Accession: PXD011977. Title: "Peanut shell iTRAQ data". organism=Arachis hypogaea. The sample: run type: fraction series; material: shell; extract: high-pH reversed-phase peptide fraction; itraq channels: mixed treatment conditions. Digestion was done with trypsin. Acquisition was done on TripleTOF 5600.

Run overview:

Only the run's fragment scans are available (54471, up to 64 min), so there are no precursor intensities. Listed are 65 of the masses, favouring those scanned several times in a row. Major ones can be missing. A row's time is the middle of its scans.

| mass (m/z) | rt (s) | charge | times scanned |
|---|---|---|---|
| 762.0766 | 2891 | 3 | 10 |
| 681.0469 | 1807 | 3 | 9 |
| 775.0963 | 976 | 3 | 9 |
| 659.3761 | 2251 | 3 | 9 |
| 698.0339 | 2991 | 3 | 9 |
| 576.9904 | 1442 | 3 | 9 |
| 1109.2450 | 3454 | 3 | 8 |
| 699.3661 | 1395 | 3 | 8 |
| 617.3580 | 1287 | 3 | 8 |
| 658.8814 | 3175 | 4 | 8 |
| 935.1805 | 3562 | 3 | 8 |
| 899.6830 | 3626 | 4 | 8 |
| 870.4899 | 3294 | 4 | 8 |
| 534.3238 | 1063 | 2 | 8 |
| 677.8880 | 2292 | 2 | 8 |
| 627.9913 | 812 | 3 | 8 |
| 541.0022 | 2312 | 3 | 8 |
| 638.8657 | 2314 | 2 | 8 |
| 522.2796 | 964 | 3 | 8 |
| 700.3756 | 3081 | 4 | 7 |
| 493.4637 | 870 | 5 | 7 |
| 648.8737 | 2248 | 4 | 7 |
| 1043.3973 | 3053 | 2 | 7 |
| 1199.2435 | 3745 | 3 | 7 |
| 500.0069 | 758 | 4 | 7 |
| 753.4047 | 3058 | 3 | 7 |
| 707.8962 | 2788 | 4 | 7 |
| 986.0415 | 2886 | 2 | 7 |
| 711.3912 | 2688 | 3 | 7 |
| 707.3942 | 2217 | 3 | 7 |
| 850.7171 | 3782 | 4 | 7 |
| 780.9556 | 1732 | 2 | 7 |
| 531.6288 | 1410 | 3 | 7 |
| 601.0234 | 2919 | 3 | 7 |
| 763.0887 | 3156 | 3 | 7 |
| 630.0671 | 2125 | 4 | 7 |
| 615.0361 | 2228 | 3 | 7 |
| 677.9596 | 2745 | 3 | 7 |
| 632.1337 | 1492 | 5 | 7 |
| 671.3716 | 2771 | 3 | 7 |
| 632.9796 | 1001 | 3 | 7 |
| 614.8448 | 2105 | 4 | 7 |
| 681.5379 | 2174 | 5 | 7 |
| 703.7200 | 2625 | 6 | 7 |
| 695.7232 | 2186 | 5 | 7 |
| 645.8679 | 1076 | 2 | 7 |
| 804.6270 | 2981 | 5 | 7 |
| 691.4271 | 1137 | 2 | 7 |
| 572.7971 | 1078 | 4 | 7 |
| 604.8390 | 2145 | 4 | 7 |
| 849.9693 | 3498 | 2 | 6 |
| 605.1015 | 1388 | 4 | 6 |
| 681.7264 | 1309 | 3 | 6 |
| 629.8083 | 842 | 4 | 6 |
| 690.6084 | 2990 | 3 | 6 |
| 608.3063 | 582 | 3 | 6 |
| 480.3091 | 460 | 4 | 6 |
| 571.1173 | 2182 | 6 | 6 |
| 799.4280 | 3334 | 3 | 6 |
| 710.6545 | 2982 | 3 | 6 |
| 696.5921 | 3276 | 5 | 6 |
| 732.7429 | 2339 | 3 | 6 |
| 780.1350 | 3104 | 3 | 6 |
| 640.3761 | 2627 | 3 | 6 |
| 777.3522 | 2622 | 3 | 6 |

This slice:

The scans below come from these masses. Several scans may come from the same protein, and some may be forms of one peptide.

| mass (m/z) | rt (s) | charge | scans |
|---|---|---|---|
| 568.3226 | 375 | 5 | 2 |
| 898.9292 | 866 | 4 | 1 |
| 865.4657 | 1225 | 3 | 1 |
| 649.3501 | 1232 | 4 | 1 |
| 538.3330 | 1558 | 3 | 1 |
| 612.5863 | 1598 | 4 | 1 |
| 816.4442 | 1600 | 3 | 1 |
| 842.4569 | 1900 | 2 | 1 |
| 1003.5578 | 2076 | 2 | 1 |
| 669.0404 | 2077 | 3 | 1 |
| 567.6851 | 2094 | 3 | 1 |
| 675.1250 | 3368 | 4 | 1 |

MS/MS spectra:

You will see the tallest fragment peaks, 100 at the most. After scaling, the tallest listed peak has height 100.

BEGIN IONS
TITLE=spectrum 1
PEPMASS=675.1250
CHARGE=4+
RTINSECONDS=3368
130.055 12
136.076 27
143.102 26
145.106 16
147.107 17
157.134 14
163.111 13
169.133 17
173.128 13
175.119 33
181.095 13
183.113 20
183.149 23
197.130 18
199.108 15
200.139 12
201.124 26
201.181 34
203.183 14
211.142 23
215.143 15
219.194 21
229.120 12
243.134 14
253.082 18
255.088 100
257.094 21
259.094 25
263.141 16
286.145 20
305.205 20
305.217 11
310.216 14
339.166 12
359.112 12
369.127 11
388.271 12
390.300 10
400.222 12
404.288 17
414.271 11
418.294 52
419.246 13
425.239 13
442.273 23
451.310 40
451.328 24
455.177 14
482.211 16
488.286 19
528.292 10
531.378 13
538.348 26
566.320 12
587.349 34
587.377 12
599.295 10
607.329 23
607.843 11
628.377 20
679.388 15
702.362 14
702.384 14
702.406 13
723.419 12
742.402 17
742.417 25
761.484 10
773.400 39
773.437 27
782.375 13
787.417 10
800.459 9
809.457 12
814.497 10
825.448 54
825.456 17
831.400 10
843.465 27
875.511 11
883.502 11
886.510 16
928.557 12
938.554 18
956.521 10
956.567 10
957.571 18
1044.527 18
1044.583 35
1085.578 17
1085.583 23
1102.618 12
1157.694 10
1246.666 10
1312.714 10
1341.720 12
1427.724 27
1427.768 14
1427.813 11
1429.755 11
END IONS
Likeliest peptide: (+304.21)-HSVNTIEQVDILSALADVALER
Confidence: 99%
Other possibilities: none
From: Tetratricopeptide SHNi-TPR domain-containing protein (Ahy_B05g079494, A0A444Z9Z3)
Fragment ions: y7 at 773.400, y10 at 1044.583, y5 at 587.349, y1 at 175.119, b5 at 843.465, b10 at 1427.724, b4 at 742.417, b1 at 442.273, b8 2+ at 607.329, b7 at 1085.583, b3 at 628.377, y4 at 488.286, b6-H2O at 938.554, b5-H2O at 825.456, y8 at 886.510, y6 at 702.384, y3-NH3 at 400.222, a1 at 414.271, b9 at 1312.714

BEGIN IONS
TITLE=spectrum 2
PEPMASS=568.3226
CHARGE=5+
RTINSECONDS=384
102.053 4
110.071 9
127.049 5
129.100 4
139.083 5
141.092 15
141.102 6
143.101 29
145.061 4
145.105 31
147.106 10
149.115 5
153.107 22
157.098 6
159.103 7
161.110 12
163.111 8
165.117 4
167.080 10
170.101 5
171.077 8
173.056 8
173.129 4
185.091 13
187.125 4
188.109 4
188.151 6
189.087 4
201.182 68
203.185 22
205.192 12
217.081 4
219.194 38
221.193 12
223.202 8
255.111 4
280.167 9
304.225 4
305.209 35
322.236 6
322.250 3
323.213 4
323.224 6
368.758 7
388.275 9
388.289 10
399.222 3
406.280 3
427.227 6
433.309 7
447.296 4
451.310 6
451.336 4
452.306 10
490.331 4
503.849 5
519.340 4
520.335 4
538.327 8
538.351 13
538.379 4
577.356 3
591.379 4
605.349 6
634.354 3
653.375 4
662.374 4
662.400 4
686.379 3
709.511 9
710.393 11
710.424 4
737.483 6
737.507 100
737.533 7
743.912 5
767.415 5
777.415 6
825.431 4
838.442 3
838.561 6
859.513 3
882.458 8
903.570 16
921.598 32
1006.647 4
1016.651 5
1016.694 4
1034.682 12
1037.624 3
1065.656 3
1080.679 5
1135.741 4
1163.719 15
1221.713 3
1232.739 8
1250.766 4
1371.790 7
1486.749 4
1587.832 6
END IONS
Likeliest peptide: (+304.21)-K(+304.21)PSLESTDGK(+304.21)GDGDK(+304.21)S
Confidence: 99%
Other possibilities: none
From: Tetratricopeptide SHNi-TPR domain-containing protein (Ahy_B05g079494, A0A444Z9Z3)
Fragment ions: b1 at 737.507, b3 at 921.598, b3-H2O at 903.570, b5 at 1163.719, y2 at 538.351, b4 at 1034.682, y4 at 710.393, b3-H2O 2+ at 452.306, a1 at 709.511, y6 at 882.458, b6-H2O at 1232.739, y8 at 1371.790, y10 at 1587.832, b4-H2O at 1016.651, b14 3+ at 767.415, y9 2+ at 743.912, internal DGK(+304.21)G at 662.374, y3 at 653.375, b6 at 1250.766, y2-H2O at 520.335, y5 at 825.431, y8 2+ at 686.379

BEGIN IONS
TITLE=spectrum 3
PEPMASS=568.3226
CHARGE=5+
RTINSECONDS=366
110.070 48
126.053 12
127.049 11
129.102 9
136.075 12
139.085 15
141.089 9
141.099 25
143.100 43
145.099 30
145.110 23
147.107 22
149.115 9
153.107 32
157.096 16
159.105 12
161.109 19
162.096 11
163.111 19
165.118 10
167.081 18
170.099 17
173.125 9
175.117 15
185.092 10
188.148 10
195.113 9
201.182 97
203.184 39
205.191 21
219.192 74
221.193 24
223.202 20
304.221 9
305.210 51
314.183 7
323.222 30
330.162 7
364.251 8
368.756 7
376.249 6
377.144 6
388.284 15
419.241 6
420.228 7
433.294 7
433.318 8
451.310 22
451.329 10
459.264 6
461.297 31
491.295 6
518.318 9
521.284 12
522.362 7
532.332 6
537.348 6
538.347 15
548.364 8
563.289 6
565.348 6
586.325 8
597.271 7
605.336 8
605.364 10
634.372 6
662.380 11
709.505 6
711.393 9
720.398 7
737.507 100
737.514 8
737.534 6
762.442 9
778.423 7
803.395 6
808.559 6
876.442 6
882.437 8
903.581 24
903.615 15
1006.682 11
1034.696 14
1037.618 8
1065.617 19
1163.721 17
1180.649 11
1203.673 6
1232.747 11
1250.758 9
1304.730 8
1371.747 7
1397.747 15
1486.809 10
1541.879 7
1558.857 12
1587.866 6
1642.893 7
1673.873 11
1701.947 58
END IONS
Same precursor as scan 2 and at about the same time. Shared peaks include scan 2's b1, b4, b5, b6, y2 and y10.
Likeliest peptide: (+304.21)-K(+304.21)PSLESTDGK(+304.21)GDGDK(+304.21)S
Confidence: 90%
Other possibilities: none
From: Tetratricopeptide SHNi-TPR domain-containing protein (Ahy_B05g079494, A0A444Z9Z3)
Fragment ions: intact tag at 305.210, b3 2+ at 461.297, b3-H2O at 903.581, b5 at 1163.721, y2 at 538.347, b4 at 1034.696, a4 at 1006.682, b6-H2O at 1232.747, y9 at 1486.809, b9 2+ at 762.442, b6 at 1250.758, y6 at 882.437, b1 at 737.514, y8 at 1371.747, a1 at 709.505, y10 at 1587.866

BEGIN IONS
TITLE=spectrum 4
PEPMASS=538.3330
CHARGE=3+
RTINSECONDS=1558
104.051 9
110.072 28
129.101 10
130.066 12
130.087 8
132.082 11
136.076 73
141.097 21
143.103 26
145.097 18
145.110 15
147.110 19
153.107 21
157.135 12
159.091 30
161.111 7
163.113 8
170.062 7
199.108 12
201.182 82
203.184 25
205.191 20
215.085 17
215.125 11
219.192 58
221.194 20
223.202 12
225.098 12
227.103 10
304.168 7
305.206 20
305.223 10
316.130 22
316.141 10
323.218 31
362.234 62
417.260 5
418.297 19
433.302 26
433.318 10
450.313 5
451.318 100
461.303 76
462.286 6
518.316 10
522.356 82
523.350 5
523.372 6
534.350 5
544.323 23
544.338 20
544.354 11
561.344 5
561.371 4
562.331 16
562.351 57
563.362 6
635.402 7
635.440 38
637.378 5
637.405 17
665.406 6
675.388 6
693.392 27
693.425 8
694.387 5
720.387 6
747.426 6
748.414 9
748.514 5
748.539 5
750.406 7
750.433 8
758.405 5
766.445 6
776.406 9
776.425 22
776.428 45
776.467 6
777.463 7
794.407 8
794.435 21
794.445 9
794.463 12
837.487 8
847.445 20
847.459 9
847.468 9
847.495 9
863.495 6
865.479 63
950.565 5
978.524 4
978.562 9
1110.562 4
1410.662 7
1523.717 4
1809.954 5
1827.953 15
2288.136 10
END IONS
Likeliest peptide: (+304.21)-GVTMTAILAK(+304.21)
Confidence: 65%
Other possibilities: (+304.21)-GVTMTALLAK(+304.21), 35%
From: Dihydrolipoamide acetyltransferase component of pyruvate dehydrogenase complex (DS421_19g671500, A0A6B9VDK1)
Fragment ions, taking the likeliest candidate: y1 at 451.318, y2 at 522.356, b2 at 461.303, b6 at 865.479, b1 at 362.234, b3 at 562.351, b5-H2O at 776.428, y3 at 635.440, b4 at 693.392, b5 at 794.435, b3-H2O at 544.338, b6-H2O at 847.468, Imm-M at 104.051, b7 at 978.562, a6 at 837.487, a5 at 766.445, a7 at 950.565

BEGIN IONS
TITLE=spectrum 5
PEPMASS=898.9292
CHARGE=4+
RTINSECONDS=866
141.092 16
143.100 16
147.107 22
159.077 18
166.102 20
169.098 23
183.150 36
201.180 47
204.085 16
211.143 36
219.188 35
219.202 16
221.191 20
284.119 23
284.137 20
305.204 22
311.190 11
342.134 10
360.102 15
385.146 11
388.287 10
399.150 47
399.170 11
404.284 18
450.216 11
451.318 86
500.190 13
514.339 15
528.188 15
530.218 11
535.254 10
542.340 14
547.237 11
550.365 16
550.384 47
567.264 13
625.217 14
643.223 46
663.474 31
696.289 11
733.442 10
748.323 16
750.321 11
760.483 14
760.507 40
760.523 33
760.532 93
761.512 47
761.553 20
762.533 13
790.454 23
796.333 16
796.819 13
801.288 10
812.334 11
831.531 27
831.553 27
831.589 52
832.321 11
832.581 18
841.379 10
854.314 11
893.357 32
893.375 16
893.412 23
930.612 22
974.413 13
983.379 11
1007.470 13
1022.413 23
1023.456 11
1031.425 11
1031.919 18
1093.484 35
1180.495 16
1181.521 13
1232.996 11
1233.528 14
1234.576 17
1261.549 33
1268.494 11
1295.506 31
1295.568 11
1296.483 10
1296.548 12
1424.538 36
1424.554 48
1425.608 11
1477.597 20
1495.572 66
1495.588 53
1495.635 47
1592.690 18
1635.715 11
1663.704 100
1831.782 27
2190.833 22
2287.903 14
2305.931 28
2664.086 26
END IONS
Likeliest peptide: (+42.01)-SSADPEHREEDEAPAPADDEDTGAQVAPIVK(+304.21)
Confidence: 99%
Other possibilities: none
From: RanBD1 domain-containing protein (Ahy_B09g099282, A0A444XUA6)
Fragment ions: b15 at 1663.704, y1 at 451.318, b13 at 1495.588, b12 at 1424.554, internal PADD at 399.150, y2 at 550.384, internal PADDED at 643.223, y4 at 760.523, y3 at 663.474, b11 at 1295.506, b21 at 2305.931, y5 at 831.553, b17 at 1831.782, b19-H2O 2+ at 1022.413, b20 at 2190.833, y6 at 930.612, b13-H2O at 1477.597, b19 2+ isotope at 1031.919, b10 at 1180.495, internal DDE at 360.102, b21-H2O at 2287.903, b14 2+ at 796.819, b5 at 500.190, internal REED at 530.218, b19 2+ at 1031.425

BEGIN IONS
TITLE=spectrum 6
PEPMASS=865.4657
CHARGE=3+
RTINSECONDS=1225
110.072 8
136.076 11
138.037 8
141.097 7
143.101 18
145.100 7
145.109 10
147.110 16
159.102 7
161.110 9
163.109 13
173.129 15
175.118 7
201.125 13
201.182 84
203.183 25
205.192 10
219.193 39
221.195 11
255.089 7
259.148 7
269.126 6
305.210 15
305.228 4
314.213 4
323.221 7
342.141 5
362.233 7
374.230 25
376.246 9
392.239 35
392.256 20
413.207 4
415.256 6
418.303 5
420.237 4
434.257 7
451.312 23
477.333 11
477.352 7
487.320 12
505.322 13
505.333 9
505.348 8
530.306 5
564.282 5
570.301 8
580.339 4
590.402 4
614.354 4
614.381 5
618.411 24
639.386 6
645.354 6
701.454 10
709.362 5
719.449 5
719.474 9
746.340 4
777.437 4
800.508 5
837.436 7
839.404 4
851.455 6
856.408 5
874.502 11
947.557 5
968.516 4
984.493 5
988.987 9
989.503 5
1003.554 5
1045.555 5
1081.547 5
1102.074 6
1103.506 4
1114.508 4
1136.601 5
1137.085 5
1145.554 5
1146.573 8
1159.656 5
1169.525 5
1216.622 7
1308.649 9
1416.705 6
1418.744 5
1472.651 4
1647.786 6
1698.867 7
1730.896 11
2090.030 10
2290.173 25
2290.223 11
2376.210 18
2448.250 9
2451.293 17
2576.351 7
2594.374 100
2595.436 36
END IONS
Likeliest peptide: (+304.21)-SIITVETEEEREPYYK(+304.21)
Confidence: 99%
Other possibilities: none
From: glutathione transferase (Ahy_B03g062659, A0A444ZV31)
Fragment ions: parent at 2594.374, b1 at 392.239, b3 at 618.411, y1 at 451.312, intact tag at 305.210, b2-H2O at 487.320, Imm-Y at 136.076, a2 at 477.333, y4 at 874.502, y14 at 2090.030, b4-H2O at 701.454, y13 2+ at 988.987, b2 at 505.333, y15 2+ at 1102.074, y10 at 1647.786, y2 at 614.381, y6 at 1159.656, y8 2+ at 709.362, b6 at 947.557, b5-H2O at 800.508, b4 at 719.449, y5 at 1003.554, y3 at 777.437

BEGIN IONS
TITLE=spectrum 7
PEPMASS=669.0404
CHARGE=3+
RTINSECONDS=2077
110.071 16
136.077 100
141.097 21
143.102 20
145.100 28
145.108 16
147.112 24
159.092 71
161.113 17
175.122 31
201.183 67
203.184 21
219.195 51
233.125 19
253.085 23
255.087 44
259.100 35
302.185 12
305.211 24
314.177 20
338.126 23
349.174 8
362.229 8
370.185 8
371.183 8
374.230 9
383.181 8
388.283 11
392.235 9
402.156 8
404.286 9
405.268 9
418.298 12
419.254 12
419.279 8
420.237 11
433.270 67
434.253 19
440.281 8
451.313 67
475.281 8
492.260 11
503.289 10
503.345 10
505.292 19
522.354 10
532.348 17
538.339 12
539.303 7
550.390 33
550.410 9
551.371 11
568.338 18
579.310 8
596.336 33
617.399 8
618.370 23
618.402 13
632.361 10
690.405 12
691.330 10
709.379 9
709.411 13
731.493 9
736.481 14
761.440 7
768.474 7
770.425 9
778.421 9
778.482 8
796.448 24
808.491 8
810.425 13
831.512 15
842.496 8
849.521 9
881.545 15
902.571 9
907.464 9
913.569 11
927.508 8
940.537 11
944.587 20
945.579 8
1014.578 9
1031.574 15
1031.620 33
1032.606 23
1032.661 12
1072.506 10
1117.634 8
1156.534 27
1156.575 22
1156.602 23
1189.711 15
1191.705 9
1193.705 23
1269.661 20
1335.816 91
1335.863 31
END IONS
Likeliest peptide: (+304.21)-QYLSMNDLWVK(+304.21)
Confidence: 99%
Other possibilities: none
From: a variant or close relative of threonine synthase (Ahy_B08g094345, A0A444Y8N8)
Fragment ions: Imm-Y at 136.077, Imm-W at 159.092, b1 at 433.270, y1 at 451.313, y2 at 550.390, b2 at 596.336, intact tag at 305.211, b4 at 796.448, b7 at 1156.575, b8 at 1269.661, a2 at 568.338, b3 at 709.411, y10-NH3 2+ at 778.421, b2-NH3 at 579.310, b5 at 927.508

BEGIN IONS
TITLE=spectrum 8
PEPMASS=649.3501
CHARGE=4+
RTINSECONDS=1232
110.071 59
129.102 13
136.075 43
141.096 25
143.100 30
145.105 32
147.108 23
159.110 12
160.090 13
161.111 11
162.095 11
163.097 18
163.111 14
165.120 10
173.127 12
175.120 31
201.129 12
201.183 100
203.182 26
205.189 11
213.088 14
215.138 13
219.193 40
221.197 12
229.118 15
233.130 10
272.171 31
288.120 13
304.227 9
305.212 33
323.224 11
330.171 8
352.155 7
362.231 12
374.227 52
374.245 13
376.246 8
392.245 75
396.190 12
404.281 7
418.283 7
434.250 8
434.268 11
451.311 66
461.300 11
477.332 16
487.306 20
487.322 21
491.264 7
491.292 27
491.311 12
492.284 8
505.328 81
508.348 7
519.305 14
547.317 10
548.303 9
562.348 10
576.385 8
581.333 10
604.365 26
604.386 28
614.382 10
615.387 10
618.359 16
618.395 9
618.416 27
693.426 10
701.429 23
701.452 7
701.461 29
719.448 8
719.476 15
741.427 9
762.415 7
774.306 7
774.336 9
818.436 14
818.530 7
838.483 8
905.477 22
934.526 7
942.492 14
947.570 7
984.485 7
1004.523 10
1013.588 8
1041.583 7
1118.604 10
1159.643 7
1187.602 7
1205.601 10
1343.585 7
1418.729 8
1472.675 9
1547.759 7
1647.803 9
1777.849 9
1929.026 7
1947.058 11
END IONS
Same neutral mass as scan 6, in a different charge state and at about the same time. The peaks in common include scan 6's b1, b2, b3, b6, y1, y2, y6 and y10.
Likeliest peptide: (+304.21)-SIITVETEEEREPYYK(+304.21)
Confidence: 99%
Other possibilities: none
From: glutathione transferase (Ahy_B03g062659, A0A444ZV31)
Fragment ions: b2 at 505.328, b1 at 392.245, y1 at 451.311, Imm-Y at 136.075, intact tag at 305.212, b3 at 618.416, b2-H2O at 487.322, a2 at 477.332, y2 at 614.382, y10 at 1647.803, y6 at 1159.643, b4-H2O at 701.452, b6 at 947.570, b5 at 818.530

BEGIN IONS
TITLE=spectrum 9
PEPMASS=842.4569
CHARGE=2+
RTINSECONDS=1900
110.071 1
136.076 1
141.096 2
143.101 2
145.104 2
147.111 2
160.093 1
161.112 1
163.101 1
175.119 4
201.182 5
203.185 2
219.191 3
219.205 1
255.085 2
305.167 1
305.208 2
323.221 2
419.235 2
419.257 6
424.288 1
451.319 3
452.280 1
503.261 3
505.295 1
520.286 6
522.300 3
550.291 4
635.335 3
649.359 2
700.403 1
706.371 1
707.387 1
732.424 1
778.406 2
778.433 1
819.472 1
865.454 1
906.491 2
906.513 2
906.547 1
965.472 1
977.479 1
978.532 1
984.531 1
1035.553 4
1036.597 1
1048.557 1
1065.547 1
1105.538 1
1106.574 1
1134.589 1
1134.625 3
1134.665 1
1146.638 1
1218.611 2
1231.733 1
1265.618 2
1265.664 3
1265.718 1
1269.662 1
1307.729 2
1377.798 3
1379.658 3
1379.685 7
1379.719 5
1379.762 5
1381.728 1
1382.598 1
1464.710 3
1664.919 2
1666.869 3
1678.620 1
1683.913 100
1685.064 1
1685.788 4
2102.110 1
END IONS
Likeliest peptide: (+304.21)-NMVESLSVPTFR
Confidence: 99%
Other possibilities: none
From: Dihydrolipoamide acetyltransferase component of pyruvate dehydrogenase complex (DS421_19g671500, A0A6B9VDK1)
Fragment ions: parent at 1683.913, b1 at 419.257, y4 at 520.286, y9 at 1035.553, y1 at 175.119, b2 at 550.291, y4-NH3 at 503.261, a2 at 522.300, y11 at 1265.664, y10 at 1134.625, b3 at 649.359, b4 at 778.406, y8 at 906.513, b5 at 865.454, b6 at 978.532, b7 at 1065.547, y7 at 819.472, y2-NH3 at 305.167

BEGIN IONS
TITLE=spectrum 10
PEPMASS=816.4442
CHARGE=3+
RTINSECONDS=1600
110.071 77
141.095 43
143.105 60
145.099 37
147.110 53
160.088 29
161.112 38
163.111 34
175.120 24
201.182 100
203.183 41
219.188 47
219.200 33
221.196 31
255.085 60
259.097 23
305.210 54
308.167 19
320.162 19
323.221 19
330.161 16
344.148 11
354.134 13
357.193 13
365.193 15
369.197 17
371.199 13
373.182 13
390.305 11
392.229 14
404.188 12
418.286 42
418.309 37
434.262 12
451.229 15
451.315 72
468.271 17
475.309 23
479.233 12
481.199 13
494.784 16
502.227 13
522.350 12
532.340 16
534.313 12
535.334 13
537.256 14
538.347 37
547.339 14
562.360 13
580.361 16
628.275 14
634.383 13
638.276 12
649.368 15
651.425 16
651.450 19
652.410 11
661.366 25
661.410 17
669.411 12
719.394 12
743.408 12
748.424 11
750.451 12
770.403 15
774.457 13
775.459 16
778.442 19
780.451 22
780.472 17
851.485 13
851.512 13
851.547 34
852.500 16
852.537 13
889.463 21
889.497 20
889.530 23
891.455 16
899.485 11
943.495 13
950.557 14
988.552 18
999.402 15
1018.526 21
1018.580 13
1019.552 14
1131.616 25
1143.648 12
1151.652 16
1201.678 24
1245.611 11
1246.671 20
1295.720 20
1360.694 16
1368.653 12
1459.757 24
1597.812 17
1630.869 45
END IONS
Likeliest peptide: (+304.21)-LGGEIDELN(+0.98)NVHAELSK(+304.21)
Confidence: 85%
Other possibilities: (+304.21)-LGGEIDELNN(+0.98)VHAELSK(+304.21), 10%
From: Acyl-CoA-binding domain-containing protein (Ahy_B09g098559, A0A444XRI9)
Fragment ions, taking the likeliest candidate: Imm-H at 110.071, y1 at 451.315, intact tag at 305.210, y2 at 538.347, b4 at 661.366, b8 at 1131.616, y8 at 1201.678, b11 at 1459.757, b2 at 475.309, b7 at 1018.526, b6 at 889.497, b9 at 1246.671, y6 at 988.552, y4 at 780.472, y3 at 651.425, y6 2+ at 494.784, b10 at 1360.694, internal ELS at 330.161, b3 at 532.340, internal HAEL at 451.229, b5 at 774.457, y5 at 851.512, a1 at 390.305

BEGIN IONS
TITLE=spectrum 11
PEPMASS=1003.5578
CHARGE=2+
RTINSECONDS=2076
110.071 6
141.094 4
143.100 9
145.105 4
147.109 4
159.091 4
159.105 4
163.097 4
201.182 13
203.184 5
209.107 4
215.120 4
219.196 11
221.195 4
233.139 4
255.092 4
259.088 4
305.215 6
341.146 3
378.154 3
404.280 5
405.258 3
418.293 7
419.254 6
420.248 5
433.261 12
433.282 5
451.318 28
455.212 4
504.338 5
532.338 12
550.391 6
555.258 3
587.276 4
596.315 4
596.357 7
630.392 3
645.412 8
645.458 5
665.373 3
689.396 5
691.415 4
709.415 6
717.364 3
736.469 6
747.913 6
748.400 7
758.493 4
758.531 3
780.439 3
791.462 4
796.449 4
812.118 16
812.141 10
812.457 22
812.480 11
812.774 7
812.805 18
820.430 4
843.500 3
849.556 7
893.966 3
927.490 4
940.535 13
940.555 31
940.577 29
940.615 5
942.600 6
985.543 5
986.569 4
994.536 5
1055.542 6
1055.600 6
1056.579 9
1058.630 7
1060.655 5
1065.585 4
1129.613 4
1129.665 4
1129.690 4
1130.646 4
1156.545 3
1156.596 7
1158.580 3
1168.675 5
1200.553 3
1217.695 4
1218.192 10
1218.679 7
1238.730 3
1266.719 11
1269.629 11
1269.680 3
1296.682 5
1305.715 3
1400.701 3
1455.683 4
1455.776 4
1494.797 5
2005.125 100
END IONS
Likeliest peptide: (+304.21)-QYLSMNDLWVK(+304.21) as its M+1 isotope
Confidence: 85%
Other possibilities: none
From: a variant or close relative of threonine synthase (Ahy_B08g094345, A0A444Y8N8)
Fragment ions: y1 at 451.318, b8 at 1269.629, y4 at 849.556, y2 at 550.391, y3 at 736.469, b3 at 709.415, intact tag at 305.215, y8 at 1296.682, parent-NH3 2+ at 994.536, Imm-W at 159.091, b4 at 796.449, b3-H2O at 691.415, b5 at 927.490, b7 at 1156.545

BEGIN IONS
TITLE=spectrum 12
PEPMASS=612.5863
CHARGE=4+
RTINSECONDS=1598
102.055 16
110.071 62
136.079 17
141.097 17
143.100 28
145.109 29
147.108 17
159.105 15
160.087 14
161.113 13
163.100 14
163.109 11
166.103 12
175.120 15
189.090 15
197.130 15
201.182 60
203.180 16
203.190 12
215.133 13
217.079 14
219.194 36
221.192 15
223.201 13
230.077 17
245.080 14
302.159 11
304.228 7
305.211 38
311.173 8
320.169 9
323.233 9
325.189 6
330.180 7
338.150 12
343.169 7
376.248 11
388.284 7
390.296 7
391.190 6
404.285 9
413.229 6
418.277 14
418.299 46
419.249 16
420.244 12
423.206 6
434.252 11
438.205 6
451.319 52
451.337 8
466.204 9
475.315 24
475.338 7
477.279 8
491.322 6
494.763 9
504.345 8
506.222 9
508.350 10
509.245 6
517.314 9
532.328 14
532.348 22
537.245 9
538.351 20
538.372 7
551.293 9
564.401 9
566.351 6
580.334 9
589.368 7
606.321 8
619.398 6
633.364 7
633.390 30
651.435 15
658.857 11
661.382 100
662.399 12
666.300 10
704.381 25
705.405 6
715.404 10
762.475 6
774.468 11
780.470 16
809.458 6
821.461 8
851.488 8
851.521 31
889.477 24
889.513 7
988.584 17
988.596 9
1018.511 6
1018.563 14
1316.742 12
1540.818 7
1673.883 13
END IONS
Same neutral mass as scan 10, in a different charge state and at about the same time. Shared peaks include that scan's b4, b5, b6, y1, y2, y3, y4 and y5.
Likeliest peptide: (+304.21)-LGGEIDELN(+0.98)NVHAELSK(+304.21)
Confidence: 55%
Other possibilities: (+304.21)-LGGEIDELNN(+0.98)VHAELSK(+304.21), 45%
From: Acyl-CoA-binding domain-containing protein (Ahy_B09g098559, A0A444XRI9)
Fragment ions, taking the likeliest candidate: b4 at 661.382, Imm-H at 110.071, y1 at 451.319, b1 at 418.299, intact tag at 305.211, y5 at 851.521, a4 at 633.390, b2 at 475.315, b6 at 889.477, b3 at 532.348, y2 at 538.351, y6 at 988.584, y4 at 780.470, Imm-E at 102.055, y3 at 651.435, y12 at 1673.883, b5 at 774.468, y9 2+ at 658.857, y10 2+ at 715.404, internal N(+0.98)NVH at 466.204, y10 3+ at 477.279, a3 at 504.345, a1 at 390.296, y11-H2O at 1540.818, y4-H2O at 762.475

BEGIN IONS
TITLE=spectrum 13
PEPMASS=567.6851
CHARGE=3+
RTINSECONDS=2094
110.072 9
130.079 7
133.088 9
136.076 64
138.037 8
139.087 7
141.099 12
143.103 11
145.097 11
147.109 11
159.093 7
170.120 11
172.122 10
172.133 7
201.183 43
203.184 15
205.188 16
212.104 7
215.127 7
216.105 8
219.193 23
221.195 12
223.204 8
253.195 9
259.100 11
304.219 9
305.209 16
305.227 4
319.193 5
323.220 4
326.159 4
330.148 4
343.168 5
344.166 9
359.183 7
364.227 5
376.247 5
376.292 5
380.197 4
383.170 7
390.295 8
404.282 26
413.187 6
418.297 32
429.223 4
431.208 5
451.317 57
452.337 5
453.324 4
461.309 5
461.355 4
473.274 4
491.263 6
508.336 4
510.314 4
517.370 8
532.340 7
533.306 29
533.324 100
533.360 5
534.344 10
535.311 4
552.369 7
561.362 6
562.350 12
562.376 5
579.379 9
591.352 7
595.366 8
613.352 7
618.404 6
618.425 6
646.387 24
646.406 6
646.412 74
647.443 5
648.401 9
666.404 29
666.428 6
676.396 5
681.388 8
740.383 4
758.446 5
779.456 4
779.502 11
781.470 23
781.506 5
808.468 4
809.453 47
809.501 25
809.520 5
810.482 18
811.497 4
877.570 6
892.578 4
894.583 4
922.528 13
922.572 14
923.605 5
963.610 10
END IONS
Likeliest peptide: (+304.21)-LDLYLLSQK(+304.21)
Confidence: 99%
Other possibilities: none
From: Dihydrolipoamide acetyltransferase component of pyruvate dehydrogenase complex (DS421_19g671500, A0A6B9VDK1)
Fragment ions: b2 at 533.324, Imm-Y at 136.076, y1 at 451.317, b1 at 418.297, y3 at 666.404, b5 at 922.572, y2-NH3 at 562.350, y4 at 779.502, y3-H2O at 648.401, y2 at 579.379, a1 at 390.295, b3 at 646.406, a3 at 618.404, y2-H2O at 561.362, y5 at 892.578

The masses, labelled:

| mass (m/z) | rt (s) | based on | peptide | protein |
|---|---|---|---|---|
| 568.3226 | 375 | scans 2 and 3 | (+304.21)-K(+304.21)PSLESTDGK(+304.21)GDGDK(+304.21)S | Tetratricopeptide SHNi-TPR domain-containing protein (A0A444Z9Z3) |
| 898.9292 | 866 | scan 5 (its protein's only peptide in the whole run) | (+42.01)-SSADPEHREEDEAPAPADDEDTGAQVAPIVK(+304.21) | RanBD1 domain-containing protein (A0A444XUA6) (rests on one peptide) |
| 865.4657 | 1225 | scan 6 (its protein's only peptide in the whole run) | (+304.21)-SIITVETEEEREPYYK(+304.21) | glutathione transferase (A0A444ZV31) (rests on one peptide) |
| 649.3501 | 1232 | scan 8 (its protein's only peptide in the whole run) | (+304.21)-SIITVETEEEREPYYK(+304.21) | glutathione transferase (A0A444ZV31) (rests on one peptide) |
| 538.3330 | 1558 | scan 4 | (+304.21)-GVTMTAILAK(+304.21) (I or L uncertain) | Dihydrolipoamide acetyltransferase component of pyruvate dehydrogenase complex (A0A6B9VDK1) |
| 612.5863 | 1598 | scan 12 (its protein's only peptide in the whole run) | (+304.21)-LGGEIDELN(+0.98)NVHAELSK(+304.21) (site uncertain) | Acyl-CoA-binding domain-containing protein (A0A444XRI9) (rests on one peptide) |
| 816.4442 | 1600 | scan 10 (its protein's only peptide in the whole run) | (+304.21)-LGGEIDELN(+0.98)NVHAELSK(+304.21) (site uncertain) | Acyl-CoA-binding domain-containing protein (A0A444XRI9) (rests on one peptide) |
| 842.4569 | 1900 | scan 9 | (+304.21)-NMVESLSVPTFR | Dihydrolipoamide acetyltransferase component of pyruvate dehydrogenase complex (A0A6B9VDK1) |
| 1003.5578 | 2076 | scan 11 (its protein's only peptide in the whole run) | (+304.21)-QYLSMNDLWVK(+304.21) as its M+1 isotope | a variant or close relative of threonine synthase (A0A444Y8N8) (rests on one peptide) |
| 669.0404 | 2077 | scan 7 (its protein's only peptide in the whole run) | (+304.21)-QYLSMNDLWVK(+304.21) | a variant or close relative of threonine synthase (A0A444Y8N8) (rests on one peptide) |
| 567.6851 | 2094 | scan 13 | (+304.21)-LDLYLLSQK(+304.21) | Dihydrolipoamide acetyltransferase component of pyruvate dehydrogenase complex (A0A6B9VDK1) |
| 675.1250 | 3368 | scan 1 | (+304.21)-HSVNTIEQVDILSALADVALER | Tetratricopeptide SHNi-TPR domain-containing protein (A0A444Z9Z3) |

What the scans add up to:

- Scans 1, 2 and 3: 2 peptides of Tetratricopeptide SHNi-TPR domain-containing protein (Ahy_B05g079494, A0A444Z9Z3). These scans cover residues 240-261 and 541-556 of its 556 residues.
- Scans 4, 9 and 13: 3 peptides of Dihydrolipoamide acetyltransferase component of pyruvate dehydrogenase complex (DS421_19g671500, A0A6B9VDK1). These scans cover residues 269-280, 301-310 and 361-369 of its 475 residues.